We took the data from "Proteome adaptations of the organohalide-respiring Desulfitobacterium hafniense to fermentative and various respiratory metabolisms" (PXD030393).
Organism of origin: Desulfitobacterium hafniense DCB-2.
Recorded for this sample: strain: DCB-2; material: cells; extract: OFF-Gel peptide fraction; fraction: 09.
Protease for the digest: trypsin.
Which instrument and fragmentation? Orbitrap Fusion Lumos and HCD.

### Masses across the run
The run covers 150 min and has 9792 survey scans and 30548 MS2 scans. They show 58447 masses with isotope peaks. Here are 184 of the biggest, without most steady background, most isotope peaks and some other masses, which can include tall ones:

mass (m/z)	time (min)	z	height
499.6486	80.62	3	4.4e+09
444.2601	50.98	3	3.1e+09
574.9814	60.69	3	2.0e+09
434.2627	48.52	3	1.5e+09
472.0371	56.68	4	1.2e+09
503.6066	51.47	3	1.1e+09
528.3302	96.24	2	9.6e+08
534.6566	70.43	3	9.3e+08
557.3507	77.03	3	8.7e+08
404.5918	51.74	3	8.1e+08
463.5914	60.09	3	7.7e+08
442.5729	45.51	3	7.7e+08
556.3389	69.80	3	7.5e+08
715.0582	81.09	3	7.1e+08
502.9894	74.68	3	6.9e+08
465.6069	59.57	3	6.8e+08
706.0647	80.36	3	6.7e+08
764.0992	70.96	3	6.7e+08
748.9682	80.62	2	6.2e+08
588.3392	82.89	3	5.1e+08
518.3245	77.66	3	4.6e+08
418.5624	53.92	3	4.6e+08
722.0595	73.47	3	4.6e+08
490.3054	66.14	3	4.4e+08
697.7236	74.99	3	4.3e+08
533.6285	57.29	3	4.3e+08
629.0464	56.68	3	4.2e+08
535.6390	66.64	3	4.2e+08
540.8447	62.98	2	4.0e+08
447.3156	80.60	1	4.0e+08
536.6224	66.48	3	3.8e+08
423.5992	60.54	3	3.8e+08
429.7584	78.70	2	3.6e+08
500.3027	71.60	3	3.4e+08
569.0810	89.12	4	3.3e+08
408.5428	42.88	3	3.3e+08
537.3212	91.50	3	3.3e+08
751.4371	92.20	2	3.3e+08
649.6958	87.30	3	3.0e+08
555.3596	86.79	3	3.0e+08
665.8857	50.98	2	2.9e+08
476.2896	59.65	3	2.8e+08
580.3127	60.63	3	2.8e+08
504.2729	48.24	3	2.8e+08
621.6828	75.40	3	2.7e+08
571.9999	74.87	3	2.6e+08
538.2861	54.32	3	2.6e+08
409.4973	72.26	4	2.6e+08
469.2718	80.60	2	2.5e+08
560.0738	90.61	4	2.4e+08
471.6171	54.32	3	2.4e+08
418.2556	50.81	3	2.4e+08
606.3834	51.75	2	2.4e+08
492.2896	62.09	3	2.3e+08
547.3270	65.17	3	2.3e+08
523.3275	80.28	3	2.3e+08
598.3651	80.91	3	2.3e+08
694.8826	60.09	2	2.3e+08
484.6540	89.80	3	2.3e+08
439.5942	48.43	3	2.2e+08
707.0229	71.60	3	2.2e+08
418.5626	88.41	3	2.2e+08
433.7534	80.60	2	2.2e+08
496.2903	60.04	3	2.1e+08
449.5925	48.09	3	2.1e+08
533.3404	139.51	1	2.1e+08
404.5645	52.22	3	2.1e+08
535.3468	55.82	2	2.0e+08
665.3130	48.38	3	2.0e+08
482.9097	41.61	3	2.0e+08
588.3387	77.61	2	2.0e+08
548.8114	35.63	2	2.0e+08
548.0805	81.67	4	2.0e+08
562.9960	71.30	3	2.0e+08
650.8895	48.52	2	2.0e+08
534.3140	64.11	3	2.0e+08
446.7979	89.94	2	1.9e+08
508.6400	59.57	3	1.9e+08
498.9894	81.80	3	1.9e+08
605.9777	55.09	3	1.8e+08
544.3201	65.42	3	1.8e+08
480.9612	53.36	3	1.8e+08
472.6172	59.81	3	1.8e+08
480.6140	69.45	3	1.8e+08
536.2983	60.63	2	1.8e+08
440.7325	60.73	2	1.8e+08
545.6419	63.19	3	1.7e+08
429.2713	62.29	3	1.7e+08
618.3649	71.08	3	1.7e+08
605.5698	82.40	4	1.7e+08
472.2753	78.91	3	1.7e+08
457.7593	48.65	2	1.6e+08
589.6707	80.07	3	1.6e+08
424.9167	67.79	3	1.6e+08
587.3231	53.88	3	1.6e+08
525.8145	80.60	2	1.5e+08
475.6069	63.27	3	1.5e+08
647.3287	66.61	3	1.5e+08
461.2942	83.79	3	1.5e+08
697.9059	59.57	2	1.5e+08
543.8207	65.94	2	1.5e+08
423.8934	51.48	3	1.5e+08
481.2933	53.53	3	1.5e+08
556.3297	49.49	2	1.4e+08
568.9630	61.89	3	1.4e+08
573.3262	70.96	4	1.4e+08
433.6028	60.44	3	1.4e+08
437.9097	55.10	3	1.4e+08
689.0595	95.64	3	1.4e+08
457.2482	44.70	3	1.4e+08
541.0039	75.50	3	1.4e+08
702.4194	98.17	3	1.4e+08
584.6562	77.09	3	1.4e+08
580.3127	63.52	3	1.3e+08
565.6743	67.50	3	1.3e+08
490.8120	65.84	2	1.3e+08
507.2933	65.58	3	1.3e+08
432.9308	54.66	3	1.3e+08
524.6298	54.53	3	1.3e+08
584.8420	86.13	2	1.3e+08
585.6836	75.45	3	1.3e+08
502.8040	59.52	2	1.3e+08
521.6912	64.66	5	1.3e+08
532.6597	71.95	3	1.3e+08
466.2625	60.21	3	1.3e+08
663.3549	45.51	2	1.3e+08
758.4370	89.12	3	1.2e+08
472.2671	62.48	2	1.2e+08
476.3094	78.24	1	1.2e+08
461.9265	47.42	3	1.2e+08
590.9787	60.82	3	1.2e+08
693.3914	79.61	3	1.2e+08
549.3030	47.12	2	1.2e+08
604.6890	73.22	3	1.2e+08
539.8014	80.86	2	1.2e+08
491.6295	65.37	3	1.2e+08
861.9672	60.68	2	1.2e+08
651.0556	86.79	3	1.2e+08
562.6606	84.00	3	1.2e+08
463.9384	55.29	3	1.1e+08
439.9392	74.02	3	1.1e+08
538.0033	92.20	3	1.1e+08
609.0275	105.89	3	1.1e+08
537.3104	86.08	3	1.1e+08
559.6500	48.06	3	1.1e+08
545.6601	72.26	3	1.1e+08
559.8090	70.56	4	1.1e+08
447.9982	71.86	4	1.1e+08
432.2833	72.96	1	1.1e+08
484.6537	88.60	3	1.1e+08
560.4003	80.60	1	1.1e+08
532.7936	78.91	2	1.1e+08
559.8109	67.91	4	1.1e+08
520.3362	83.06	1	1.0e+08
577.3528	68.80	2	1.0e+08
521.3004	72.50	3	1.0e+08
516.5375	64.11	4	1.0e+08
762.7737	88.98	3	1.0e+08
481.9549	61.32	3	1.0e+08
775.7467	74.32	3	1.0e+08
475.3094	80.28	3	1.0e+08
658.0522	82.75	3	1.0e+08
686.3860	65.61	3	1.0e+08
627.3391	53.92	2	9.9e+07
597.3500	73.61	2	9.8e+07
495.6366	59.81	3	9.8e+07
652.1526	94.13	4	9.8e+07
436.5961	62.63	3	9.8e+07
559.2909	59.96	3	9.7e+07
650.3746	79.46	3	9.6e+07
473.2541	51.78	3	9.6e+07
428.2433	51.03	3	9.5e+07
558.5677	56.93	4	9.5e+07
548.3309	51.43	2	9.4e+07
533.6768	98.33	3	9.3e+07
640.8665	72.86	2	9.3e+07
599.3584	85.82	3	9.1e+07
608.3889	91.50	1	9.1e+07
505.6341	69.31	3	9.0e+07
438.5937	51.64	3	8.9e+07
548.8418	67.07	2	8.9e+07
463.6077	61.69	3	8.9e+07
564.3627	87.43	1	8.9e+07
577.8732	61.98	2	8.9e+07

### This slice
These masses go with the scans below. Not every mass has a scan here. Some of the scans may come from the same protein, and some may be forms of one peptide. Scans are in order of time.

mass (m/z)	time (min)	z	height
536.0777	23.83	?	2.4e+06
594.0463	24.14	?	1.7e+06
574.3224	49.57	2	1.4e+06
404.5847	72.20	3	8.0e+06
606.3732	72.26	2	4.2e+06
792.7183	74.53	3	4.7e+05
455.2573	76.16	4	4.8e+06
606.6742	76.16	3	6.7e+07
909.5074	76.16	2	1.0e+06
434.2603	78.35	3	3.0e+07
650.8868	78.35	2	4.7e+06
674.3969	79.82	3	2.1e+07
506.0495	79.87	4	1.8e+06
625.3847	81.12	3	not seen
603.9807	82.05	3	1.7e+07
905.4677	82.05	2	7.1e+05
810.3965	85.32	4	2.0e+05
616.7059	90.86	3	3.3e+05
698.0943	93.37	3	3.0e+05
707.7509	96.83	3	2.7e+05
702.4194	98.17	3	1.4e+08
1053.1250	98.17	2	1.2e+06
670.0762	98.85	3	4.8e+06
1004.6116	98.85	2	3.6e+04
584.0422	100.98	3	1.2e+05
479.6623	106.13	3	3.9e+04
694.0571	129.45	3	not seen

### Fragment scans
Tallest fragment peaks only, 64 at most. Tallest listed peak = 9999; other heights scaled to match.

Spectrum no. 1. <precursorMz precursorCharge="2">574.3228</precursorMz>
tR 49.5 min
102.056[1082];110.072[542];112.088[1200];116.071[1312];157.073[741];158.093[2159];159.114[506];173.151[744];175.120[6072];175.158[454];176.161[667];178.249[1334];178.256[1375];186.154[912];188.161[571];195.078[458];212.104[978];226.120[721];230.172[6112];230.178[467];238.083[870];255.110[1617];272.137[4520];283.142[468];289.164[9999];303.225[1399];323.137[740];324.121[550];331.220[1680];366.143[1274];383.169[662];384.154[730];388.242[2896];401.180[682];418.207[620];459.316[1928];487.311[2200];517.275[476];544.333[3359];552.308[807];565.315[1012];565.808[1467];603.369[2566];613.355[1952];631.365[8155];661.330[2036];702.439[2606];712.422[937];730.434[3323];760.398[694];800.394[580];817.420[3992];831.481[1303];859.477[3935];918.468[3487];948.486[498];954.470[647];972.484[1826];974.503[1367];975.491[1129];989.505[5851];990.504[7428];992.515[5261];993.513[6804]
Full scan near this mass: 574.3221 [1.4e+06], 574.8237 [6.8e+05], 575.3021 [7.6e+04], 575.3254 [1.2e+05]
Possible sequences:
1) [TMT6plex]-TGVGSVENR (99%)
Source protein: Preprotein translocase, YajC subunit (Dhaf_3621, B8FQV1)
Labelled peaks: 102.056 imm E | 112.088 imm R-NH3 | 158.093 y1-NH3 | 175.120 y1 | 230.172 whole tag | 272.137 y2-NH3 | 289.164 y2 | 303.225 a1 | 331.220 b1 | 388.242 b2 | 401.180 y3-NH3 | 418.207 y3 | 459.316 a3 | 487.311 b3 | 517.275 y4 | 544.333 b4 | 565.315 p-H2O²⁺ | 565.808 p-NH3²⁺ | 603.369 a5 | 613.355 b5-H2O | 631.365 b5 | 661.330 y6 | 702.439 a6 | 712.422 b6-H2O | 730.434 b6 | 760.398 y7 | 800.394 y8-NH3 | 817.420 y8 | 831.481 a7 | 859.477 b7

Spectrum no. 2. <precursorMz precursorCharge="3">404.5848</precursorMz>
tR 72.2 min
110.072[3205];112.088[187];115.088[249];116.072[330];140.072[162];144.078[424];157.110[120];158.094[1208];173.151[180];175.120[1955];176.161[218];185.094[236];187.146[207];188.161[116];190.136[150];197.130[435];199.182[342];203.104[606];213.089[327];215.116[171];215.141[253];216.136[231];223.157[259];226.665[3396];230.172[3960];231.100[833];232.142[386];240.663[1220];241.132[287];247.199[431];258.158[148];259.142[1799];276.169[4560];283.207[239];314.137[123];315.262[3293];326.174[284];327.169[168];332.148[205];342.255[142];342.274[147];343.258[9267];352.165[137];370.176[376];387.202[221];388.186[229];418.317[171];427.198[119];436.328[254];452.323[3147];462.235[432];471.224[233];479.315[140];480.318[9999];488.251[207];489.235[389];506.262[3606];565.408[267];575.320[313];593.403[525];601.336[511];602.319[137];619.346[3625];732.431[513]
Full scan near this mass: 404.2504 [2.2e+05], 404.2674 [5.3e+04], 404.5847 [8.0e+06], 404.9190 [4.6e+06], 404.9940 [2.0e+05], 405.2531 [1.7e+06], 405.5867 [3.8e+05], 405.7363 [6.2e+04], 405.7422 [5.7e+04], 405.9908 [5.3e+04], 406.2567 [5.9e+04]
Possible sequences:
1) [TMT6plex]-LHILTETR (99%)
Source protein: DNA repair protein RadA (radA, B8G1T4)
Labelled peaks: 110.072 imm H | 112.088 imm R-NH3 | 157.110 y1-H2O | 158.094 y1-NH3 | 175.120 y1 | 187.146 int. LT-CO | 197.130 int. LT-H2O | 203.104 int. TE-CO | 213.089 int. TE-H2O | 215.141 int. LT | 230.172 whole tag | 231.100 int. TE | 240.663 b2²⁺ | 258.158 y2-H2O | 259.142 y2-NH3 | 276.169 y2 | 314.137 int. TET-H2O | 315.262 a1 | 332.148 int. TET | 343.258 b1 | 387.202 y3-H2O | 388.186 y3-NH3 | 452.323 a2 | 480.318 b2 | 488.251 y4-H2O | 489.235 y4-NH3 | 506.262 y4 | 565.408 a3 | 593.403 b3 | 601.336 y5-H2O | 602.319 y5-NH3 | 619.346 y5 | 732.431 y6

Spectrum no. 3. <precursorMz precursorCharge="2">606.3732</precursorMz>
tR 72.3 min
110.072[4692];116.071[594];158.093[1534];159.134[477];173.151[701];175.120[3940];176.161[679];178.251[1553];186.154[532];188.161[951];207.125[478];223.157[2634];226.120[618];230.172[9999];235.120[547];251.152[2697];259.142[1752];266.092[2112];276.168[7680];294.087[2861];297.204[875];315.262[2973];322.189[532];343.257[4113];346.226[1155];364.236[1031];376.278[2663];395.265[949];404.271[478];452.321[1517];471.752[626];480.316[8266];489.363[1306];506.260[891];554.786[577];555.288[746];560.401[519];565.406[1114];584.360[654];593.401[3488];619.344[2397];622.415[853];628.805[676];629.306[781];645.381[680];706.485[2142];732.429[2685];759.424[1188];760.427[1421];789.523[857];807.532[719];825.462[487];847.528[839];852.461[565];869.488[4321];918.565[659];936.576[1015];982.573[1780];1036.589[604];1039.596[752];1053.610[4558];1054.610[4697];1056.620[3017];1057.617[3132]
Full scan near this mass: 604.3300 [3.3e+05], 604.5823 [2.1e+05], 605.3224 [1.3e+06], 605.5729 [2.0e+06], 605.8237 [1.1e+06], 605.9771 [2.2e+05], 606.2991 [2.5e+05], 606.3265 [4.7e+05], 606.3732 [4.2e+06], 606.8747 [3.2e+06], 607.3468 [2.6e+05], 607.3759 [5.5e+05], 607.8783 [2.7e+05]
The same neutral mass as scan 2, at another charge and at about the same time. The peaks in common include that scan's b1, b2, b3, y1, y2, y4, y5 and y6.
Possible sequences:
1) [TMT6plex]-LHILTETR (99%)
Source protein: DNA repair protein RadA (radA, B8G1T4)
Labelled peaks: 110.072 imm H | 158.093 y1-NH3 | 175.120 y1 | 223.157 int. HI-CO | 230.172 whole tag | 251.152 int. HI | 259.142 y2-NH3 | 276.168 y2 | 315.262 a1 | 343.257 b1 | 364.236 int. HIL | 395.265 b5-H2O²⁺ | 404.271 b5²⁺ | 452.321 a2 | 480.316 b2 | 506.260 y4 | 565.406 a3 | 593.401 b3 | 619.344 y5 | 706.485 b4 | 732.429 y6 | 789.523 b5-H2O | 807.532 b5 | 852.461 y7-NH3 | 869.488 y7 | 918.565 b6-H2O | 936.576 b6

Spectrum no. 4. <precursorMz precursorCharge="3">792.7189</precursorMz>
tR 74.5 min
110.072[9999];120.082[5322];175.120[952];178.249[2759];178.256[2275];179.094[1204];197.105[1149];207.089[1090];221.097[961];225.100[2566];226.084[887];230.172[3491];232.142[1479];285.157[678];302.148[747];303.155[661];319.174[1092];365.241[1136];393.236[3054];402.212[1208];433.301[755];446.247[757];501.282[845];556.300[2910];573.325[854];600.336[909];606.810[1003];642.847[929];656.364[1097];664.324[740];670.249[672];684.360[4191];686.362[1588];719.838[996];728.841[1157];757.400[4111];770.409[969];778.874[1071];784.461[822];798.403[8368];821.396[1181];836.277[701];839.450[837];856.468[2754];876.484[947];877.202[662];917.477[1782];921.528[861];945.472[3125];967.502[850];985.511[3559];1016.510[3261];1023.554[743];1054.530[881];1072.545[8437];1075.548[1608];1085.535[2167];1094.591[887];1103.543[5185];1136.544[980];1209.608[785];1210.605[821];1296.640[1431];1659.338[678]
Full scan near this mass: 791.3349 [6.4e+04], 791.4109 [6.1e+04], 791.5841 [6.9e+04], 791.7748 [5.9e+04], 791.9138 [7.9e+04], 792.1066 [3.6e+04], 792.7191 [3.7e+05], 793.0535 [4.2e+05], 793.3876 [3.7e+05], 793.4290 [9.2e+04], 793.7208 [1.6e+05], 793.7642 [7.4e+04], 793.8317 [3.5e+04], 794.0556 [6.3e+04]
Possible sequences:
1) [TMT6plex]-YYQNFASHSEVANAVM[Oxidation]SGR (99%)
Source protein: Phosphonate ABC transporter, periplasmic phosphonate-binding protein (Dhaf_1203, B8G146)
Labelled peaks: 110.072 imm H | 120.082 imm F | 175.120 y1 | 197.105 int. SH-CO | 207.089 int. SH-H2O | 225.100 int. SH | 230.172 whole tag | 232.142 y2 | 285.157 int. VAN | 302.148 y3-NH3 | 319.174 y3 | 365.241 a1 | 393.236 b1 | 402.212 y4-CH4SO | 501.282 y5-CH4SO | 556.300 b2 | 656.364 a3 | 664.324 b9²⁺ | 684.360 b3 | 686.362 y7-CH4SO | 719.838 b10-H2O²⁺ | 728.841 b10²⁺ | 757.400 y8-CH4SO | 770.409 a4 | 798.403 b4 | 821.396 y8 | 856.468 y9-CH4SO | 917.477 a5 | 945.472 b5 | 985.511 y10-CH4SO | 1016.510 b6 | 1072.545 y11-CH4SO | 1075.548 a7 | 1085.535 b7-H2O | 1103.543 b7 | 1136.544 y11 | 1209.608 y12-CH4SO | 1210.605 y12-CH4SO+i | 1296.640 y13-CH4SO

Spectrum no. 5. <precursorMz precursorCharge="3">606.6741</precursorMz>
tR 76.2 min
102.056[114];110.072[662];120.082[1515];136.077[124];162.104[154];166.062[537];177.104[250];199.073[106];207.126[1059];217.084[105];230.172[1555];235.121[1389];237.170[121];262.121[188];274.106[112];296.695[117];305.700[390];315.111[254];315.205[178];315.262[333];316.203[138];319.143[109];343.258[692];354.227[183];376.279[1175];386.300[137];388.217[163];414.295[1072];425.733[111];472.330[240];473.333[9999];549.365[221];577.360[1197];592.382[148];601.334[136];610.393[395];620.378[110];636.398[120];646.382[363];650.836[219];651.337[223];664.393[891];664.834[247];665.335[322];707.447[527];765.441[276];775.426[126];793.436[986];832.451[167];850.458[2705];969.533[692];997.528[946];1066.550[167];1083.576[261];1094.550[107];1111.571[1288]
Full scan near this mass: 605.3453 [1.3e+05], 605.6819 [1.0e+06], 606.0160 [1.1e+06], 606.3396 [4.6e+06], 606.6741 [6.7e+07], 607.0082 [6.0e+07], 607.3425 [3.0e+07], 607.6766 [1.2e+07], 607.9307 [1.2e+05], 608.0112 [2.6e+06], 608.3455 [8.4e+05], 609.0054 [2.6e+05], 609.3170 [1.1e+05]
Possible sequences:
1) [TMT6plex]-LAYSEGFNPHPK[TMT6plex] (99%)
Source protein: Radical sam protein, putative (Dhaf_4340, B8FUS5)
Labelled peaks: 102.056 imm E | 110.072 imm H | 120.082 imm F | 136.077 imm Y | 199.073 int. SE-H2O | 207.126 int. PH-CO | 217.084 int. SE | 230.172 whole tag | 235.121 int. PH | 237.170 y2²⁺ | 262.121 int. FN | 274.106 int. SEG | 305.700 y3²⁺ | 315.262 a1 | 319.143 int. GFN | 343.258 b1 | 354.227 y4²⁺ | 376.279 y1 | 386.300 a2 | 414.295 b2 | 473.333 y2 | 549.365 a3 | 577.360 b3 | 592.382 y3-H2O | 610.393 y3 | 636.398 a4 | 646.382 b4-H2O | 664.393 b4 | 664.834 b10-NH3²⁺ | 665.335 b10-NH3²⁺+i | 707.447 y4 | 765.441 a5 | 775.426 b5-H2O | 793.436 b5 | 832.451 b6-H2O | 850.458 b6 | 969.533 a7 | 997.528 b7 | 1083.576 a8 | 1094.550 b8-NH3 | 1111.571 b8

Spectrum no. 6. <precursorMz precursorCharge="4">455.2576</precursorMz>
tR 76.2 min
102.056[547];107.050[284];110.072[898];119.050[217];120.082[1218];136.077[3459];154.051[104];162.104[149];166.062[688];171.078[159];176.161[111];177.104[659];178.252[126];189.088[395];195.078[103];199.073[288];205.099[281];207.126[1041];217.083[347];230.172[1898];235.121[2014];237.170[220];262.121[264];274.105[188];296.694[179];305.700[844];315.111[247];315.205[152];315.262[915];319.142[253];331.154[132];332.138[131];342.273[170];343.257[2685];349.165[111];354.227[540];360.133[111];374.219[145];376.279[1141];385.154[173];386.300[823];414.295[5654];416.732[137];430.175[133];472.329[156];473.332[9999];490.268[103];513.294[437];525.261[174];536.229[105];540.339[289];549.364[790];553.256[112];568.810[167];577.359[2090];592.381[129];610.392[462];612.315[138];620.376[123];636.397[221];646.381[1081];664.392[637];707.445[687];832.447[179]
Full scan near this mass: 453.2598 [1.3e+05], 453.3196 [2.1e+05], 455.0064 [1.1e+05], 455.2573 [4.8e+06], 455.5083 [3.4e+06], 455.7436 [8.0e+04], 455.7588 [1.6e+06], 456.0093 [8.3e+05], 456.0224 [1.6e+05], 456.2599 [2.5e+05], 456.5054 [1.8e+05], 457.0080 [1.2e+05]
Same neutral mass as scan 5, at another charge and at about the same time. Recurring here: scan 5's b4, y1, y2, y2²⁺, y3, y3²⁺, y4 and y4²⁺.
Possible sequences:
1) [TMT6plex]-LAYSEGFNPHPK[TMT6plex] (99%)
Source protein: Radical sam protein, putative (Dhaf_4340, B8FUS5)
Labelled peaks: 102.056 imm E | 110.072 imm H | 120.082 imm F | 136.077 imm Y | 177.104 int. GF-CO | 189.088 int. SE-CO | 199.073 int. SE-H2O | 205.099 int. GF | 207.126 int. PH-CO | 217.083 int. SE | 230.172 whole tag | 235.121 int. PH | 237.170 y2²⁺ | 262.121 int. FN | 274.105 int. SEG | 305.700 y3²⁺ | 315.262 a1 | 319.142 int. GFN | 343.257 b1 | 349.165 int. NPH | 354.227 y4²⁺ | 376.279 y1 | 386.300 a2 | 414.295 b2 | 473.332 y2 | 513.294 y7²⁺ | 549.364 a3 | 568.810 y8-H2O²⁺ | 577.359 b3 | 592.381 y3-H2O | 610.392 y3 | 636.397 a4 | 646.381 b4-H2O | 664.392 b4 | 707.445 y4 | 832.447 b6-H2O

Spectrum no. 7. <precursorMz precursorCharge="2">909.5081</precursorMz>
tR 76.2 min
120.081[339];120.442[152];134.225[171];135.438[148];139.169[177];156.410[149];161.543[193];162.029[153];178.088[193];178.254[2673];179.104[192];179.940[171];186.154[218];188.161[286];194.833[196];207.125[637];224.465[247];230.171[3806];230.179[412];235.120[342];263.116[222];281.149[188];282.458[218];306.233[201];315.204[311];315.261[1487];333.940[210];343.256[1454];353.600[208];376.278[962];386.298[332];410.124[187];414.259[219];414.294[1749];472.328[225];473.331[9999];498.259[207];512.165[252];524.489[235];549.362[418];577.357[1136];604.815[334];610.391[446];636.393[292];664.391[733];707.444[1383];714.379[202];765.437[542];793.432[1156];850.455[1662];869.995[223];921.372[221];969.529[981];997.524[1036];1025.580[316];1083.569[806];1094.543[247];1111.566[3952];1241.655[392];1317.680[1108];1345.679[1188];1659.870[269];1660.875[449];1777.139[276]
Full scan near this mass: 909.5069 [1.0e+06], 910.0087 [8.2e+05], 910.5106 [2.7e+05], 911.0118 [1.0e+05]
Same neutral mass as scan 6, in a different charge state and at about the same time. The peaks in common include that scan's b1, b2, b3, b4, y1, y2, y3 and y4.
Possible sequences:
1) [TMT6plex]-LAYSEGFNPHPK[TMT6plex] (99%)
Source protein: Radical sam protein, putative (Dhaf_4340, B8FUS5)
Labelled peaks: 120.081 imm F | 207.125 int. PH-CO | 230.171 whole tag | 235.120 int. PH | 315.261 a1 | 343.256 b1 | 376.278 y1 | 386.298 a2 | 414.294 b2 | 473.331 y2 | 549.362 a3 | 577.357 b3 | 610.391 y3 | 636.393 a4 | 664.391 b4 | 707.444 y4 | 765.437 a5 | 793.432 b5 | 850.455 b6 | 969.529 a7 | 997.524 b7 | 1025.580 y7 | 1083.569 a8 | 1094.543 b8-NH3 | 1111.566 b8 | 1241.655 y9 | 1317.680 a10 | 1345.679 b10

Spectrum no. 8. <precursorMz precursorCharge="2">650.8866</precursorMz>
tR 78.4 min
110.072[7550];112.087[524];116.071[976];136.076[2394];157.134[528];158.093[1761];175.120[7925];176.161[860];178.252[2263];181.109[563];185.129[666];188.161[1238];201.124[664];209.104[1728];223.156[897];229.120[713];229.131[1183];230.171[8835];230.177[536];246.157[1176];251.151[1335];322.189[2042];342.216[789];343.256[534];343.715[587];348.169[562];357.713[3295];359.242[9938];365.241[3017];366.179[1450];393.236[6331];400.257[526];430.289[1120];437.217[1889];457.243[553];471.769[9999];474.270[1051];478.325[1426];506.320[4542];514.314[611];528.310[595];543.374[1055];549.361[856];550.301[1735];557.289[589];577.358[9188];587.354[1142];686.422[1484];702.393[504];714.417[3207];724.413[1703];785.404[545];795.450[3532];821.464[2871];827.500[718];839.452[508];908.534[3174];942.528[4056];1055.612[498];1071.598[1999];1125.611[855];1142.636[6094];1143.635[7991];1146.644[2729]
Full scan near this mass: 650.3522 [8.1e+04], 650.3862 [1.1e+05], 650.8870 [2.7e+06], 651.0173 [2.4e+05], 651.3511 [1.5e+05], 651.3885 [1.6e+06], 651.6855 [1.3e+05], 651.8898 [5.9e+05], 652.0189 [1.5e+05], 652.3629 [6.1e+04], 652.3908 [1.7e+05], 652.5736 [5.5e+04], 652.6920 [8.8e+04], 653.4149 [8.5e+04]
Possible sequences:
1) [TMT6plex]-YIAHLDLAR (99%)
Source protein: Radical sam protein, putative (Dhaf_4340, B8FUS5)
Labelled peaks: 110.072 imm H | 112.087 imm R-NH3 | 136.076 imm Y | 157.134 int. IA-CO | 158.093 y1-NH3 | 175.120 y1 | 181.109 int. AH-CO | 185.129 int. IA | 201.124 int. LD-CO | 209.104 int. AH | 223.156 int. HL-CO | 229.120 int. LD | 229.131 y2-NH3 | 230.171 whole tag | 246.157 y2 | 251.151 int. HL | 322.189 int. IAH | 342.216 y3-NH3 | 357.713 b4²⁺ | 359.242 y3 | 365.241 a1 | 366.179 int. HLD | 393.236 b1 | 437.217 int. AHLD | 457.243 y4-NH3 | 471.769 b6²⁺ | 474.270 y4 | 478.325 a2 | 506.320 b2 | 528.310 b7²⁺ | 549.361 a3 | 577.358 b3 | 587.354 y5 | 686.422 a4 | 714.417 b4 | 724.413 y6 | 795.450 y7 | 827.500 b5 | 908.534 y8 | 942.528 b6 | 1055.612 b7

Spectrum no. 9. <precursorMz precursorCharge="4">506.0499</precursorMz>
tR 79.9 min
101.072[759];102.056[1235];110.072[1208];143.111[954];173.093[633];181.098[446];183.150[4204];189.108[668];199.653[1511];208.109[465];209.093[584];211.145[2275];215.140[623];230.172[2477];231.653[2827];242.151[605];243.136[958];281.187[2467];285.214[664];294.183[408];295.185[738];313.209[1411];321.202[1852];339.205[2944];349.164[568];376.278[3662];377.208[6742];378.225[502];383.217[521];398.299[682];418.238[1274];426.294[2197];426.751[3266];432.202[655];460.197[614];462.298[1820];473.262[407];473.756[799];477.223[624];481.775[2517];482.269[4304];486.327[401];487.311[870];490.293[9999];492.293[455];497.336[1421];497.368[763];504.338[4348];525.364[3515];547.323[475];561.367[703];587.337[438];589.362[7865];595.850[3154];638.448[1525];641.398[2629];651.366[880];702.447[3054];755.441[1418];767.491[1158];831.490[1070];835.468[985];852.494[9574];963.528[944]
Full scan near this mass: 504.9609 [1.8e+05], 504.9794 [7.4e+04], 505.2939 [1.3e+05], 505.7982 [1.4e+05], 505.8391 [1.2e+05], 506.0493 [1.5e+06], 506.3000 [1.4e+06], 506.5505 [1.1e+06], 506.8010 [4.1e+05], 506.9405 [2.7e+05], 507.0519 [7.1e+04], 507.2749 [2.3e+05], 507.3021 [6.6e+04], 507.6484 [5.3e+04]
Possible sequences:
1) [TMT6plex]-M[Oxidation]IVIEPIQPNHQK[TMT6plex] (99%)
Source protein: Flagellar protein FlaG protein (Dhaf_4161, B8FTS7)
Labelled peaks: 101.072 imm Q | 102.056 imm E | 110.072 imm H | 183.150 int. PI-CO | 211.145 int. PI | 215.140 int. IE-CO | 230.172 whole tag | 242.151 int. IQ | 243.136 int. IE | 321.202 y3²⁺ | 339.205 int. PIQ | 349.164 int. PNH | 376.278 y1 | 377.208 b1 | 378.225 y4²⁺ | 418.238 y5-NH3²⁺ | 426.294 b2-CH4SO | 426.751 y5²⁺ | 462.298 a2 | 477.223 int. QPNH | 482.269 y6-NH3²⁺ | 486.327 y2-H2O | 487.311 y2-NH3 | 490.293 b2 | 504.338 y2 | 525.364 b3-CH4SO | 547.323 y7²⁺ | 561.367 a3 | 587.337 y8-NH3²⁺ | 589.362 b3 | 595.850 y8²⁺ | 638.448 b4-CH4SO | 641.398 y3 | 651.366 y9-H2O²⁺ | 702.447 b4 | 755.441 y4 | 767.491 b5-CH4SO | 831.490 b5 | 835.468 y5-NH3 | 852.494 y5 | 963.528 y6-NH3

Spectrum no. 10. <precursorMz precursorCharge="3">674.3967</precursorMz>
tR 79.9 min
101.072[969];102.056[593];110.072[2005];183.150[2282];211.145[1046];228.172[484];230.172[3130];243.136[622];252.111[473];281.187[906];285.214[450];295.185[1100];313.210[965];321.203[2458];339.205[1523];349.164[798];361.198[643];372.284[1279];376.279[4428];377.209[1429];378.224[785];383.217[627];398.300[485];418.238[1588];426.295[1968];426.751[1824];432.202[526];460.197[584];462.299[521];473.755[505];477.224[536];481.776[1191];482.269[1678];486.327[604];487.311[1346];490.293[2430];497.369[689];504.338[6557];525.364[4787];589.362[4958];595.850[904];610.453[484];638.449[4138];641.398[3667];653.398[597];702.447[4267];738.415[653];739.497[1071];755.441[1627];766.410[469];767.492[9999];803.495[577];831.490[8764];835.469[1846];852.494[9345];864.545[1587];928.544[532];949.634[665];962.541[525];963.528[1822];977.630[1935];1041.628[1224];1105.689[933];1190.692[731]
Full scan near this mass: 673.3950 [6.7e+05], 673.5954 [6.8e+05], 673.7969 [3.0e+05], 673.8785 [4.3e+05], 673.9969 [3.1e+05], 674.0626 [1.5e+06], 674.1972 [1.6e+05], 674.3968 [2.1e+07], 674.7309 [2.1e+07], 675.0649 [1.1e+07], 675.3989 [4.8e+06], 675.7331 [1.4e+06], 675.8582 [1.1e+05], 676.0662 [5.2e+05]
The same neutral mass as scan 9, at another charge and at about the same time. Shared peaks include scan 9's y2, y3, y3²⁺, y4, y4²⁺, y5, y5²⁺ and y8²⁺.
Possible sequences:
1) [TMT6plex]-M[Oxidation]IVIEPIQPNHQK[TMT6plex] (99%)
Source protein: Flagellar protein FlaG protein (Dhaf_4161, B8FTS7)
Labelled peaks: 101.072 imm Q | 102.056 imm E | 110.072 imm H | 183.150 int. PI-CO | 211.145 int. PI | 230.172 whole tag | 243.136 int. IE | 252.111 int. NH | 321.203 y3²⁺ | 339.205 int. PIQ | 349.164 int. PNH | 376.279 y1 | 377.209 b1 | 378.224 y4²⁺ | 418.238 y5-NH3²⁺ | 426.295 b2-CH4SO | 426.751 y5²⁺ | 462.299 a2 | 477.224 int. QPNH | 482.269 y6-NH3²⁺ | 486.327 y2-H2O | 487.311 y2-NH3 | 490.293 b2 | 504.338 y2 | 525.364 b3-CH4SO | 589.362 b3 | 595.850 y8²⁺ | 638.449 b4-CH4SO | 641.398 y3 | 702.447 b4 | 738.415 y4-NH3 | 755.441 y4 | 767.492 b5-CH4SO | 803.495 a5 | 831.490 b5 | 835.469 y5-NH3 | 852.494 y5 | 864.545 b6-CH4SO | 928.544 b6 | 963.528 y6-NH3 | 977.630 b7-CH4SO | 1041.628 b7 | 1105.689 b8-CH4SO | 1190.692 y8

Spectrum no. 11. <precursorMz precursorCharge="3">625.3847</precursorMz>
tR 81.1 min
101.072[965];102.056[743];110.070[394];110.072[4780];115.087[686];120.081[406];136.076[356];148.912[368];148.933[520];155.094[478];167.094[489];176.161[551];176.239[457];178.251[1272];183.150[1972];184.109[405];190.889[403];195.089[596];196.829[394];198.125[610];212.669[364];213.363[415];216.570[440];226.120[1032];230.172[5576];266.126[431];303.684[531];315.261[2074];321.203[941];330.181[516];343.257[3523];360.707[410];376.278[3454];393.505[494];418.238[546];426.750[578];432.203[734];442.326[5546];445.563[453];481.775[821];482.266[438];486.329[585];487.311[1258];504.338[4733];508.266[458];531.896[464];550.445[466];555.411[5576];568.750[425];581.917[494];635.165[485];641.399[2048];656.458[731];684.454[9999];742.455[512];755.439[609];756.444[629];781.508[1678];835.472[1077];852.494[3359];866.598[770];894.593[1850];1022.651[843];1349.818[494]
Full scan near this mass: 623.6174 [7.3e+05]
Relative to scan 10, the neutral mass is about 147.04 Da lighter. The peaks in common include that scan's y1, y2, y3, y3²⁺, y4, y5 and y5²⁺. Shifted by that mass: that scan's b2 to 343.257 (b1 here), b3 to 442.326 (b2 here), b4 to 555.411 (b3 here), b5 to 684.454 (b4 here), b6 to 781.508 (b5 here).
Possible sequences:
1) [TMT6plex]-IVIEPIQPNHQK[TMT6plex] (99%)
Source protein: Flagellar protein FlaG protein (Dhaf_4161, B8FTS7)
Labelled peaks: 101.072 imm Q | 102.056 imm E | 110.072 imm H | 198.125 int. QP-CO | 226.120 int. QP | 230.172 whole tag | 266.126 int. HQ | 315.261 a1 | 321.203 y3²⁺ | 343.257 b1 | 376.278 y1 | 418.238 y5-NH3²⁺ | 426.750 y5²⁺ | 442.326 b2 | 482.266 y6-NH3²⁺ | 486.329 y2-H2O | 487.311 y2-NH3 | 504.338 y2 | 555.411 b3 | 641.399 y3 | 656.458 a4 | 684.454 b4 | 755.439 y4 | 781.508 b5 | 835.472 y5-NH3 | 852.494 y5 | 866.598 a6 | 894.593 b6 | 1022.651 b7

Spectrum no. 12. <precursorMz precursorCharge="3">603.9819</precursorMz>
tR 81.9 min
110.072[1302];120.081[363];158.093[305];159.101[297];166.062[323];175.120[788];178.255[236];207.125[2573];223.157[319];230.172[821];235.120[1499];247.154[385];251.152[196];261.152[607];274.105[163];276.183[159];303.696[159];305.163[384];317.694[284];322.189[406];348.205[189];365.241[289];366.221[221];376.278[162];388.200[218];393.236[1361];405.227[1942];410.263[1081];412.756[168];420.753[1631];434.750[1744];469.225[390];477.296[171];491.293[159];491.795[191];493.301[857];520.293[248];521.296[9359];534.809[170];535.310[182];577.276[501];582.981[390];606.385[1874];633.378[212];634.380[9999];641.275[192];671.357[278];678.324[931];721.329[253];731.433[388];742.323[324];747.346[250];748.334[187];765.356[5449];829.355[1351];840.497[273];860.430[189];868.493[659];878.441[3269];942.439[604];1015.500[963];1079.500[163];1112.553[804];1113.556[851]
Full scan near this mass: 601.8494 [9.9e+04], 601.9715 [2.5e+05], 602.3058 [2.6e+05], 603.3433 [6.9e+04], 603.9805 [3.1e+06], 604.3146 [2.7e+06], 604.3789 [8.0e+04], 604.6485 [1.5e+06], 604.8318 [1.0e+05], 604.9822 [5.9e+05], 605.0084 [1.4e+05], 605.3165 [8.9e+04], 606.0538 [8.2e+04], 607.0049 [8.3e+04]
Possible sequences:
1) [TMT6plex]-YQIPHISTGDM[Oxidation]FR (99%)
Source protein: Adenylate kinase (adk, B8G1Y7)
Labelled peaks: 110.072 imm H | 120.081 imm F | 158.093 y1-NH3 | 175.120 y1 | 207.125 int. PH-CO | 223.157 int. HI-CO | 230.172 whole tag | 235.120 int. PH | 251.152 int. HI | 274.105 int. TGD | 305.163 y2-NH3 | 322.189 y2 | 348.205 int. IPH | 365.241 a1 | 393.236 b1 | 405.227 y3-CH4SO | 434.750 b5²⁺ | 469.225 y3 | 491.293 b6²⁺ | 491.795 b6²⁺+i | 493.301 a2 | 521.296 b2 | 534.809 b7²⁺ | 535.310 b7²⁺+i | 577.276 y5-CH4SO | 606.385 a3 | 634.380 b3 | 641.275 y5 | 671.357 b10²⁺ | 678.324 y6-CH4SO | 731.433 b4 | 742.323 y6 | 765.356 y7-CH4SO | 829.355 y7 | 840.497 a5 | 868.493 b5 | 878.441 y8-CH4SO | 942.439 y8 | 1015.500 y9-CH4SO | 1079.500 y9 | 1112.553 y10-CH4SO | 1113.556 y10-CH4SO+i

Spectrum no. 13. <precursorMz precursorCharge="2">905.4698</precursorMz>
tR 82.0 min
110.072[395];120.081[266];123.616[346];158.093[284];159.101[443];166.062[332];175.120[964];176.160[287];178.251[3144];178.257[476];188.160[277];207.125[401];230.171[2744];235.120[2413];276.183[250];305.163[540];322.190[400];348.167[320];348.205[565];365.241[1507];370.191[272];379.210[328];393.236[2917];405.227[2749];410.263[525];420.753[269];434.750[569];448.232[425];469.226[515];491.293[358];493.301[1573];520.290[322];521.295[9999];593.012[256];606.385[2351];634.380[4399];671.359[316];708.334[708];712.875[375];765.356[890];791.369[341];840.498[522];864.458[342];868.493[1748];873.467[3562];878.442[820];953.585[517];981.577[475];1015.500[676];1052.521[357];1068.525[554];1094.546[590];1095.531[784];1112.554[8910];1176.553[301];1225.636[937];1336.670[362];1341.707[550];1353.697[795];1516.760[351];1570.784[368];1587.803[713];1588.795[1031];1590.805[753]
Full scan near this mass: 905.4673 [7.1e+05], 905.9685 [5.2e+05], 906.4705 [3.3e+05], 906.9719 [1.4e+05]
Same neutral mass as scan 12, at another charge and at about the same time. Recurring here: scan 12's b2, b3, b5, b6²⁺, b10²⁺, y1, y2 and y3.
Possible sequences:
1) [TMT6plex]-YQIPHISTGDM[Oxidation]FR (99%)
Source protein: Adenylate kinase (adk, B8G1Y7)
Labelled peaks: 110.072 imm H | 120.081 imm F | 158.093 y1-NH3 | 175.120 y1 | 207.125 int. PH-CO | 230.171 whole tag | 235.120 int. PH | 305.163 y2-NH3 | 322.190 y2 | 348.205 int. IPH | 365.241 a1 | 393.236 b1 | 405.227 y3-CH4SO | 469.226 y3 | 491.293 b6²⁺ | 493.301 a2 | 521.295 b2 | 606.385 a3 | 634.380 b3 | 671.359 b10²⁺ | 765.356 y7-CH4SO | 840.498 a5 | 868.493 b5 | 873.467 p-CH4SO²⁺ | 878.442 y8-CH4SO | 953.585 a6 | 981.577 b6 | 1015.500 y9-CH4SO | 1112.554 y10-CH4SO | 1176.553 y10 | 1225.636 y11-CH4SO | 1341.707 b10 | 1353.697 y12-CH4SO

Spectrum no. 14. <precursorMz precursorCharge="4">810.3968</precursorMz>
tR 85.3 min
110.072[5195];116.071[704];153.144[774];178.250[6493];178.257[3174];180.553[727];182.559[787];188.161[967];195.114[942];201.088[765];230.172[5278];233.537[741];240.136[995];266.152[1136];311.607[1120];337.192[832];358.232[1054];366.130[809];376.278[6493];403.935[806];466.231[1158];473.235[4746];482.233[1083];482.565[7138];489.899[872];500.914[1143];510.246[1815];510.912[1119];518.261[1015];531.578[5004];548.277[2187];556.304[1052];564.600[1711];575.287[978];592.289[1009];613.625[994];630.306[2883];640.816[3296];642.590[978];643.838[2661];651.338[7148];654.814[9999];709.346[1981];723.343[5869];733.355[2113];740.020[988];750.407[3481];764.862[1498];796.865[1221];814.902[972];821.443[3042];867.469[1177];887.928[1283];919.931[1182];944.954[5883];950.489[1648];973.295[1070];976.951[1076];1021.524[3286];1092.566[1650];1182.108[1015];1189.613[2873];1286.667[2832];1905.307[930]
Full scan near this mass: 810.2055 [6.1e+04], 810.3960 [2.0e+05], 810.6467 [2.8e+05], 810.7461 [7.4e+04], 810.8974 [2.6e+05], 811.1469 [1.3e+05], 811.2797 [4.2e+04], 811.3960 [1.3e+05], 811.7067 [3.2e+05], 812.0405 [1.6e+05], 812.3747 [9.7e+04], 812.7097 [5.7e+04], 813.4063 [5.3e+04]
Possible sequences:
1) [TMT6plex]-IC[Carbamidomethyl]RQ[Ammonia-loss]C[Carbamidomethyl]GGTYHM[Oxidation]VFNPPAAEAVC[Carbamidomethyl]DK[TMT6plex] (65%)
Source protein: Adenylate kinase (adk, B8G1Y7), if the peptide is right
Labelled peaks: 110.072 imm H | 195.114 int. PP | 201.088 int. AE | 230.172 whole tag | 240.136 int. PAA | 266.152 int. PPA | 337.192 int. PPAA | 376.278 y1 | 466.231 int. PPAAE | 482.565 b10³⁺ | 531.578 b11³⁺ | 564.600 b12³⁺ | 613.625 b13³⁺ | 643.838 y10²⁺ | 651.338 y3 | 654.814 b9²⁺ | 723.343 b10²⁺ | 740.020 b17³⁺ | 750.407 y4 | 796.865 b11²⁺ | 821.443 y5 | 919.931 b13²⁺ | 950.489 y6 | 976.951 b14²⁺ | 1021.524 y7 | 1092.566 y8 | 1189.613 y9 | 1286.667 y10

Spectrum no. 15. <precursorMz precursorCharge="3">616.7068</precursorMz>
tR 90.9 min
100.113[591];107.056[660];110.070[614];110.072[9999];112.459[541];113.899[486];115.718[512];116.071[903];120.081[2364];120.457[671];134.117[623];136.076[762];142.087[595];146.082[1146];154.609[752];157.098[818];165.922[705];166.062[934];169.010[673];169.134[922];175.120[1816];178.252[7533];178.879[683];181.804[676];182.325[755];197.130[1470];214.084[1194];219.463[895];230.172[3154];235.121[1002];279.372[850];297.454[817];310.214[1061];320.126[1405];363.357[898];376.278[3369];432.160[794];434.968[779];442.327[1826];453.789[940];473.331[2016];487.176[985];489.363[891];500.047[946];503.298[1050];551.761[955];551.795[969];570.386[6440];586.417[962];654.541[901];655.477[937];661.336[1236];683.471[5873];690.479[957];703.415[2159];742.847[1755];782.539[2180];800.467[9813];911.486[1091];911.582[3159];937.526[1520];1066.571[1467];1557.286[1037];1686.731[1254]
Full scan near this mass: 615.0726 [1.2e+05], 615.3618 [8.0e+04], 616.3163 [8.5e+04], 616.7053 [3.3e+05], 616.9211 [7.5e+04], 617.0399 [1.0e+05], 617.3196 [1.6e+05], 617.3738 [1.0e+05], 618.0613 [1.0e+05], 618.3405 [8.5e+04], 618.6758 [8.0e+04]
Possible sequences:
1) [TMT6plex]-IVQIVEHPSLNTIR (99%)
Source protein: ABC transporter substrate-binding protein (Dhaf_4553, B8FWQ6)
Labelled peaks: 110.072 imm H | 175.120 y1 | 230.172 whole tag | 235.121 int. HP | 442.327 b2 | 503.298 y4 | 570.386 b3 | 655.477 a4 | 683.471 b4 | 703.415 y6 | 782.539 b5 | 800.467 y7 | 911.582 b6 | 937.526 y8 | 1066.571 y9

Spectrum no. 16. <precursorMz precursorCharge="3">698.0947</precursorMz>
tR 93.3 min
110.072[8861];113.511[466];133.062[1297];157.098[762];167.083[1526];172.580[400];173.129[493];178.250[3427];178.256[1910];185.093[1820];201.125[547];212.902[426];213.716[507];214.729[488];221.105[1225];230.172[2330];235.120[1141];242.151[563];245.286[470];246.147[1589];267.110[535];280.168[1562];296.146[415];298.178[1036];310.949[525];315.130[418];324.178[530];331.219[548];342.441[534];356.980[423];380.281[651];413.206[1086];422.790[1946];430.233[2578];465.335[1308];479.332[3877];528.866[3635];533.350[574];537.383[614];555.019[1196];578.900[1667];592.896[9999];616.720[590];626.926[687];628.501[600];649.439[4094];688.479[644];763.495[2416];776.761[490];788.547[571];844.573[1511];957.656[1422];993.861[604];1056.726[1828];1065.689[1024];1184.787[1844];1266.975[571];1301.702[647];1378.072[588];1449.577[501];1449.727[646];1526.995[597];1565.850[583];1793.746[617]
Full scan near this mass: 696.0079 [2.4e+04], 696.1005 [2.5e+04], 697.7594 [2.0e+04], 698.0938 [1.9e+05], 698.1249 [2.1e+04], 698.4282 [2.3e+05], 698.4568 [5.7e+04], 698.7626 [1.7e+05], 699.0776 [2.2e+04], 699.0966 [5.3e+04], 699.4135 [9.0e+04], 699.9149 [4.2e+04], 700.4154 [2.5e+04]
Possible sequences:
1) [TMT6plex]-K[TMT6plex]TVGIVQIVEHPSLN (99%)
Source protein: ABC transporter substrate-binding protein (Dhaf_4553, B8FWQ6)
Labelled peaks: 110.072 imm H | 133.062 y1 | 157.098 int. VG | 167.083 int. PS-H2O | 173.129 int. TV-CO | 185.093 int. PS | 201.125 int. TV | 230.172 whole tag | 235.120 int. HP | 242.151 int. QI | 246.147 y2 | 267.110 int. EH | 280.168 int. PSL-H2O | 298.178 int. PSL | 413.206 y4-NH3 | 422.790 b4²⁺ | 430.233 y4 | 479.332 b5²⁺ | 528.866 b6²⁺ | 592.896 b7²⁺ | 649.439 b8²⁺ | 688.479 b2 | 763.495 b10²⁺ | 844.573 b4 | 957.656 b5 | 1056.726 b6 | 1184.787 b7

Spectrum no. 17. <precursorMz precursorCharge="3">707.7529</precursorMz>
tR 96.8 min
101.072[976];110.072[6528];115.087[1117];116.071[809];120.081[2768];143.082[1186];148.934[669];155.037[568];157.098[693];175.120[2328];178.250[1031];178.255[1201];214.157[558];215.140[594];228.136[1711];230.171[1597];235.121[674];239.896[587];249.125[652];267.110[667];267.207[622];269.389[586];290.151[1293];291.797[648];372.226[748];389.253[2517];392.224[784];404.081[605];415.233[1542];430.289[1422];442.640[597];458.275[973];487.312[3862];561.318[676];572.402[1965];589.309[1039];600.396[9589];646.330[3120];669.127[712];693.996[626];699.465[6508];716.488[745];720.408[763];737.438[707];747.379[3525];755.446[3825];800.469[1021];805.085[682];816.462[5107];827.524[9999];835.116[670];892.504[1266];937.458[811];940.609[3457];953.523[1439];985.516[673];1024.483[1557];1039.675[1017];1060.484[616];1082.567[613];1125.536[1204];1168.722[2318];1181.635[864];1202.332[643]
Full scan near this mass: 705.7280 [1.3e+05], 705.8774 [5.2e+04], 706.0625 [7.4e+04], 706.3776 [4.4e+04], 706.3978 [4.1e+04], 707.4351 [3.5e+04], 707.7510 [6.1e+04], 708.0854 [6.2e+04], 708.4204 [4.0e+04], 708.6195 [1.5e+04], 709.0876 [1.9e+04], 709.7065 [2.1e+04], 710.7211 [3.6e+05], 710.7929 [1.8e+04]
Possible sequences:
1) [TMT6plex]-TVGIVQIVEHP[Oxidation]SLNTIR (65%)
Source protein: ABC transporter substrate-binding protein (Dhaf_4553, B8FWQ6), if the peptide is right
Labelled peaks: 101.072 imm Q | 110.072 imm H | 157.098 int. VG | 175.120 y1 | 215.140 int. TI | 228.136 int. VQ | 230.171 whole tag | 267.110 int. EH | 372.226 y3-NH3 | 389.253 y3 | 430.289 b2 | 487.312 b3 | 572.402 a4 | 600.396 b4 | 699.465 b5 | 816.462 y7 | 827.524 b6 | 940.609 b7 | 953.523 y8 | 1039.675 b8 | 1082.567 y9 | 1168.722 b9 | 1181.635 y10

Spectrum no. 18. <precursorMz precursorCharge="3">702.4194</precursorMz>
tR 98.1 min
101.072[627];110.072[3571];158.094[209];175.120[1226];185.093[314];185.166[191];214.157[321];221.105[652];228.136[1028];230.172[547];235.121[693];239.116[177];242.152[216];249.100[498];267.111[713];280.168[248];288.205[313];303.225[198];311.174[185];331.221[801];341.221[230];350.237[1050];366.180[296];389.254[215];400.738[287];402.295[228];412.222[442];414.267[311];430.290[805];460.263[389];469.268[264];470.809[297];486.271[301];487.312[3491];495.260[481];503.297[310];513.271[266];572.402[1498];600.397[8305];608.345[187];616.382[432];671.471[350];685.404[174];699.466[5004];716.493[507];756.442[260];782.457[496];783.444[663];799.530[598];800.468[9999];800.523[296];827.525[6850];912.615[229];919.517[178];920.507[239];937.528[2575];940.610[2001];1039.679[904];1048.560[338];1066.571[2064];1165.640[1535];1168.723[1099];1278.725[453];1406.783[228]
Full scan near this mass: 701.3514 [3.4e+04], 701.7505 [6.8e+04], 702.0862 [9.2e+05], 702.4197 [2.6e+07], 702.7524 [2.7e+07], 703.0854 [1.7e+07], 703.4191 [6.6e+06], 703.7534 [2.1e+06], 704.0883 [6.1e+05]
Against scan 15, the neutral mass is about 257.14 Da heavier. Shared peaks include scan 15's y1, y4, y7, y8 and y9. Shifted by that mass: scan 15's b2 to 699.466 (b5 here), b3 to 827.525 (b6 here), b4 to 940.610 (b7 here), b5 to 1039.679 (b8 here), b6 to 1168.723 (b9 here).
Possible sequences:
1) [TMT6plex]-TVGIVQIVEHPSLNTIR (99%)
Source protein: ABC transporter substrate-binding protein (Dhaf_4553, B8FWQ6)
Labelled peaks: 101.072 imm Q | 110.072 imm H | 158.094 y1-NH3 | 175.120 y1 | 185.093 int. PS | 214.157 int. QI-CO | 228.136 int. VQ | 230.172 whole tag | 235.121 int. HP | 239.116 int. EH-CO | 242.152 int. QI | 249.100 int. EH-H2O | 267.111 int. EH | 288.205 y2 | 303.225 a1 | 331.221 b1 | 341.221 int. IVQ | 366.180 int. VEH | 389.254 y3 | 400.738 y7²⁺ | 402.295 a2 | 412.222 int. PSLN | 430.290 b2 | 460.263 y8-H2O²⁺ | 469.268 y8²⁺ | 486.271 y4-NH3 | 487.312 b3 | 503.297 y4 | 513.271 int. PSLNT | 572.402 a4 | 600.397 b4 | 616.382 y5 | 671.471 a5 | 685.404 y6-H2O | 699.466 b5 | 782.457 y7-H2O | 783.444 y7-NH3 | 799.530 a6 | 800.468 y7 | 827.525 b6 | 912.615 a7 | 919.517 y8-H2O | 920.507 y8-NH3 | 937.528 y8 | 940.610 b7 | 1039.679 b8 | 1048.560 y9-H2O | 1066.571 y9 | 1165.640 y10 | 1168.723 b9 | 1278.725 y11 | 1406.783 y12

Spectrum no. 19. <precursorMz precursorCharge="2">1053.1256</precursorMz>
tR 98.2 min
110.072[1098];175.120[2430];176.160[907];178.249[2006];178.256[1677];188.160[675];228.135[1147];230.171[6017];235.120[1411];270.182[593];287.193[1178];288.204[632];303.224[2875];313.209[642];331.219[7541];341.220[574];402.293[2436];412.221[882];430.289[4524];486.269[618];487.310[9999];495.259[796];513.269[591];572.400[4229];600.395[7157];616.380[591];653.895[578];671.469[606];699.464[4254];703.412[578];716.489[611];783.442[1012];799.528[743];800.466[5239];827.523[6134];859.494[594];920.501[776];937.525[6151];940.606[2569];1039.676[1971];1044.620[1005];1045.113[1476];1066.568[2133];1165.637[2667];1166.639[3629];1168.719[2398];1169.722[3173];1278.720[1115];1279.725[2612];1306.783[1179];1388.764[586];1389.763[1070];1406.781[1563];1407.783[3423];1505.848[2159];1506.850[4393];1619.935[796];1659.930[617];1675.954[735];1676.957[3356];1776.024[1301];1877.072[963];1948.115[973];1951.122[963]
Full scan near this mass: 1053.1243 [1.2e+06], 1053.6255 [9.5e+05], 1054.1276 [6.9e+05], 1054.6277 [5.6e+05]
The same neutral mass as scan 18, at another charge and at about the same time. Recurring here: that scan's y2, y5, y7, y8, y9, y10, y11 and y12.
Possible sequences:
1) [TMT6plex]-TVGIVQIVEHPSLNTIR (99%)
Source protein: ABC transporter substrate-binding protein (Dhaf_4553, B8FWQ6)
Labelled peaks: 110.072 imm H | 175.120 y1 | 228.135 int. VQ | 230.171 whole tag | 235.120 int. HP | 270.182 int. VGI | 288.204 y2 | 303.224 a1 | 331.219 b1 | 341.220 int. IVQ | 402.293 a2 | 412.221 int. PSLN | 430.289 b2 | 486.269 y4-NH3 | 487.310 b3 | 513.269 int. PSLNT | 572.400 a4 | 600.395 b4 | 616.380 y5 | 671.469 a5 | 699.464 b5 | 703.412 y6 | 783.442 y7-NH3 | 799.528 a6 | 800.466 y7 | 827.523 b6 | 920.501 y8-NH3 | 937.525 y8 | 940.606 b7 | 1039.676 b8 | 1066.568 y9 | 1165.637 y10 | 1166.639 y10+i | 1168.719 b9 | 1169.722 b9+i | 1278.720 y11 | 1388.764 y12-H2O | 1389.763 y12-NH3 | 1406.781 y12 | 1505.848 y13 | 1675.954 y15

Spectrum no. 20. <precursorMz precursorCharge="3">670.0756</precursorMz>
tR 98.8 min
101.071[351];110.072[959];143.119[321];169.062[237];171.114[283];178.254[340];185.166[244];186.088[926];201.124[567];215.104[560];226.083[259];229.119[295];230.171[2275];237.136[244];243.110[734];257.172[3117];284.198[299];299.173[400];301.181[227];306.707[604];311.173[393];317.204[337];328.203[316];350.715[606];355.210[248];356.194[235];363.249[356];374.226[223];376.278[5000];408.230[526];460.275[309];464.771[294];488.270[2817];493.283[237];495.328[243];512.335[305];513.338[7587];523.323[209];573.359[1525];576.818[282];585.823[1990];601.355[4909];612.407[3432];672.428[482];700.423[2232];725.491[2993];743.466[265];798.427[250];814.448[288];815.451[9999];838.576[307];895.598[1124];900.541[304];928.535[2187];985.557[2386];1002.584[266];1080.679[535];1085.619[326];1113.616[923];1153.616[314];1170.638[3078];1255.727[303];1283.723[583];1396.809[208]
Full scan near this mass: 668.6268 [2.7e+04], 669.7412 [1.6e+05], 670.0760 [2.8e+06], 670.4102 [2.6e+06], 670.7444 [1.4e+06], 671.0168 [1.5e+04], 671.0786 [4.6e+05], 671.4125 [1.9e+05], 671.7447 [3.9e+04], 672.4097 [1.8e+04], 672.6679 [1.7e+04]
Possible sequences:
1) [TMT6plex]-SGNLVDLGQGILVHK[TMT6plex] (99%)
Source protein: Selenocysteine-specific elongation factor (Dhaf_4266, B8FUK1)
Labelled peaks: 101.071 imm Q | 110.072 imm H | 143.119 int. LG-CO | 171.114 int. LG | 186.088 int. GQ | 201.124 int. DL-CO | 215.104 int. VD | 229.119 int. DL | 230.171 whole tag | 237.136 int. VH | 243.110 int. GQG | 257.172 y2²⁺ | 284.198 int. GIL | 299.173 int. LGQ | 306.707 y3²⁺ | 317.204 b1 | 356.194 int. LGQG | 363.249 y4²⁺ | 374.226 b2 | 376.278 y1 | 460.275 a3 | 488.270 b3 | 495.328 y2-H2O | 512.335 y7²⁺ | 513.338 y2 | 573.359 a4 | 601.355 b4 | 612.407 y3 | 672.428 a5 | 700.423 b5 | 725.491 y4 | 798.427 b6-NH3 | 815.451 b6 | 838.576 y5 | 895.598 y6 | 900.541 a7 | 928.535 b7 | 985.557 b8 | 1080.679 y8 | 1085.619 a9 | 1113.616 b9 | 1153.616 b10-NH3 | 1170.638 b10 | 1255.727 a11 | 1283.723 b11 | 1396.809 b12

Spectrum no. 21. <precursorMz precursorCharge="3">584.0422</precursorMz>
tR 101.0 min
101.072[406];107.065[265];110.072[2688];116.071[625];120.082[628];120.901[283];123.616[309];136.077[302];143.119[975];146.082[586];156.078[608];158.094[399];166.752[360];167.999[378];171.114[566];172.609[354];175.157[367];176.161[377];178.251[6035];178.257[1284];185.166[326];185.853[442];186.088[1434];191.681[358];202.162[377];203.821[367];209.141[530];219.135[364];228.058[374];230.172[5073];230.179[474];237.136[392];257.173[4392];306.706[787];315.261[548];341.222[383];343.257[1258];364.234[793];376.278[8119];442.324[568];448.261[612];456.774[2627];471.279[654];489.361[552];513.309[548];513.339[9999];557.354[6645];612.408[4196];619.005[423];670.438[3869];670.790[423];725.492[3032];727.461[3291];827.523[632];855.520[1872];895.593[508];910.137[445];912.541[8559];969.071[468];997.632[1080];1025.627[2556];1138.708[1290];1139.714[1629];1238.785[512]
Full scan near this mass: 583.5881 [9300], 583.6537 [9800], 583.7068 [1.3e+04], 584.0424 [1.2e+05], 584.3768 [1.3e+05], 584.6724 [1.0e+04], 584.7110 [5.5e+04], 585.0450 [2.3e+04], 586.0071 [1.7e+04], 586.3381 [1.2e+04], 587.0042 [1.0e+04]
Against scan 20, this peptide measures about 258.10 Da lighter. Shared peaks include that scan's y1, y2, y2²⁺, y3, y3²⁺, y4 and y6. Shifted by that mass: scan 20's b4 to 343.257 (b1 here), b5 to 442.324 (b2 here), b6 to 557.354 (b3 here), b7 to 670.438 (b4 here), b8 to 727.461 (b5 here).
Possible sequences:
1) [TMT6plex]-LVDLGQGILVHK[TMT6plex] (99%)
Source protein: Selenocysteine-specific elongation factor (Dhaf_4266, B8FUK1)
Labelled peaks: 101.072 imm Q | 110.072 imm H | 143.119 int. LG-CO | 158.094 int. GQ-CO | 171.114 int. LG | 186.088 int. GQ | 209.141 int. VH-CO | 230.172 whole tag | 237.136 int. VH | 257.173 y2²⁺ | 306.706 y3²⁺ | 315.261 a1 | 343.257 b1 | 376.278 y1 | 442.324 b2 | 513.339 y2 | 557.354 b3 | 612.408 y3 | 670.438 b4 | 725.492 y4 | 727.461 b5 | 827.523 a6 | 855.520 b6 | 895.593 y6 | 912.541 b7 | 997.632 a8 | 1025.627 b8 | 1138.708 b9 | 1139.714 b9+i

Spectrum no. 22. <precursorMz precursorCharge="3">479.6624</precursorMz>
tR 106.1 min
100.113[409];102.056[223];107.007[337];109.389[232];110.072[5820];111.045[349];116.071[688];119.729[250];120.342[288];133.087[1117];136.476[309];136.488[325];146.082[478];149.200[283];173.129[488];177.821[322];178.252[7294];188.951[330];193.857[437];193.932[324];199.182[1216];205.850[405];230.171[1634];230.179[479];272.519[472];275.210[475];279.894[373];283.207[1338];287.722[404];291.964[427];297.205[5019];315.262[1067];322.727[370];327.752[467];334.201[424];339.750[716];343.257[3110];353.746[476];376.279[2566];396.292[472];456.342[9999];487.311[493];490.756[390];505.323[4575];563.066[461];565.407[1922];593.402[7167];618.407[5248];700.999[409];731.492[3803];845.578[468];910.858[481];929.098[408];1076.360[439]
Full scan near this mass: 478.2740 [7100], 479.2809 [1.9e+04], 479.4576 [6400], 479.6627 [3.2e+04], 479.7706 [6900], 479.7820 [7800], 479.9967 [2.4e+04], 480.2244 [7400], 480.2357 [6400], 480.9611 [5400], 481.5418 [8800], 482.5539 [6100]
Possible sequences:
1) [TMT6plex]-LLHILLEK[TMT6plex] (99%)
Source protein: PAS modulated sigma54 specific transcriptional regulator, Fis family (Dhaf_2971, B8FYS1)
Labelled peaks: 102.056 imm E | 110.072 imm H | 230.171 whole tag | 297.205 b3²⁺ | 315.262 a1 | 343.257 b1 | 353.746 b4²⁺ | 376.279 y1 | 456.342 b2 | 487.311 y2-H2O | 505.323 y2 | 565.407 a3 | 593.402 b3 | 618.407 y3 | 731.492 y4

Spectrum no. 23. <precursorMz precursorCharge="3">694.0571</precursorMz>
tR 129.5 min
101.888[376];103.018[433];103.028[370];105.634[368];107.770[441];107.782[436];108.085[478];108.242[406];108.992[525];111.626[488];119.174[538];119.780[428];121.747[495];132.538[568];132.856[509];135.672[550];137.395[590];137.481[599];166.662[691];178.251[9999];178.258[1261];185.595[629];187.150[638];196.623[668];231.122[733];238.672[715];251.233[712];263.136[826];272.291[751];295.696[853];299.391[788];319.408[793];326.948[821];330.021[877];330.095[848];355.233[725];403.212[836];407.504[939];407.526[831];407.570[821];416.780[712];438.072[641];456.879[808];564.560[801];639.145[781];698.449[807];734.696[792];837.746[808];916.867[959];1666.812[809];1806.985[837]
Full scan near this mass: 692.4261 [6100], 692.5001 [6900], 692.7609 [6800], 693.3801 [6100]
Possible sequences: unassigned

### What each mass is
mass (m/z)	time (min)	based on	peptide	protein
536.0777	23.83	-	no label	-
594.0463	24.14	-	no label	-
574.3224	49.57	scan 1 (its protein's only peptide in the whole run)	[TMT6plex]-TGVGSVENR	Preprotein translocase, YajC subunit (B8FQV1) (rests on one peptide)
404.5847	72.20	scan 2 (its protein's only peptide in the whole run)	[TMT6plex]-LHILTETR	radA (rests on one peptide)
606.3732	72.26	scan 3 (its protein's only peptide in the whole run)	[TMT6plex]-LHILTETR	radA (rests on one peptide)
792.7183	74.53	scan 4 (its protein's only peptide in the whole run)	[TMT6plex]-YYQNFASHSEVANAVM[Oxidation]SGR	Phosphonate ABC transporter, periplasmic phosphonate-binding protein (B8G146) (rests on one peptide)
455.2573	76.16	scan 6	[TMT6plex]-LAYSEGFNPHPK[TMT6plex]	Radical sam protein, putative (B8FUS5)
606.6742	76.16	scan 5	[TMT6plex]-LAYSEGFNPHPK[TMT6plex]	Radical sam protein, putative (B8FUS5)
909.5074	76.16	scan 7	[TMT6plex]-LAYSEGFNPHPK[TMT6plex]	Radical sam protein, putative (B8FUS5)
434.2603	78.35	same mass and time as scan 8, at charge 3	[TMT6plex]-YIAHLDLAR	Radical sam protein, putative (B8FUS5)
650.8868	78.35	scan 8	[TMT6plex]-YIAHLDLAR	Radical sam protein, putative (B8FUS5)
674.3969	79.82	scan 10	[TMT6plex]-M[Oxidation]IVIEPIQPNHQK[TMT6plex]	Flagellar protein FlaG protein (B8FTS7)
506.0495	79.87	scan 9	[TMT6plex]-M[Oxidation]IVIEPIQPNHQK[TMT6plex]	Flagellar protein FlaG protein (B8FTS7)
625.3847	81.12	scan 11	[TMT6plex]-IVIEPIQPNHQK[TMT6plex]	Flagellar protein FlaG protein (B8FTS7)
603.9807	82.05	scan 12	[TMT6plex]-YQIPHISTGDM[Oxidation]FR	adk
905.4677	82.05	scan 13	[TMT6plex]-YQIPHISTGDM[Oxidation]FR	adk
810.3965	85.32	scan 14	[TMT6plex]-IC[Carbamidomethyl]RQ[Ammonia-loss]C[Carbamidomethyl]GGTYHM[Oxidation]VFNPPAAEAVC[Carbamidomethyl]DK[TMT6plex] (uncertain)	adk, if the peptide is right
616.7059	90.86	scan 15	[TMT6plex]-IVQIVEHPSLNTIR	ABC transporter substrate-binding protein (B8FWQ6)
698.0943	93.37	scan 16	[TMT6plex]-K[TMT6plex]TVGIVQIVEHPSLN	ABC transporter substrate-binding protein (B8FWQ6)
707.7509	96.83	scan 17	[TMT6plex]-TVGIVQIVEHP[Oxidation]SLNTIR (uncertain)	ABC transporter substrate-binding protein (B8FWQ6), if the peptide is right
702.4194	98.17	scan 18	[TMT6plex]-TVGIVQIVEHPSLNTIR	ABC transporter substrate-binding protein (B8FWQ6)
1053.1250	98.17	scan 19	[TMT6plex]-TVGIVQIVEHPSLNTIR	ABC transporter substrate-binding protein (B8FWQ6)
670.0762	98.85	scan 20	[TMT6plex]-SGNLVDLGQGILVHK[TMT6plex]	Selenocysteine-specific elongation factor (B8FUK1)
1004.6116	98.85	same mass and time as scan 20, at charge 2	[TMT6plex]-SGNLVDLGQGILVHK[TMT6plex]	Selenocysteine-specific elongation factor (B8FUK1)
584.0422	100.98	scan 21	[TMT6plex]-LVDLGQGILVHK[TMT6plex]	Selenocysteine-specific elongation factor (B8FUK1)
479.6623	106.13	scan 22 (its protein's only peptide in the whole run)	[TMT6plex]-LLHILLEK[TMT6plex]	PAS modulated sigma54 specific transcriptional regulator, Fis family (B8FYS1) (rests on one peptide)
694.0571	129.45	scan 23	no label	-

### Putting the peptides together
- Scans 5, 6, 7 and 8: 2 peptides of Radical sam protein, putative (Dhaf_4340, B8FUS5). These scans cover residues 18-26 and 39-50 of its 237 residues.
- Scans 9, 10 and 11: 2 peptides of Flagellar protein FlaG protein (Dhaf_4161, B8FTS7). These scans cover residues 1-13 of its 125 residues.
- Scans 15, 16, 18 and 19: 3 peptides of ABC transporter substrate-binding protein (Dhaf_4553, B8FWQ6). These scans cover residues 34-51 of its 329 residues. Scan 17 may belong here too.
- Scans 20 and 21: 2 peptides of Selenocysteine-specific elongation factor (Dhaf_4266, B8FUK1). These scans cover residues 558-572 of its 634 residues.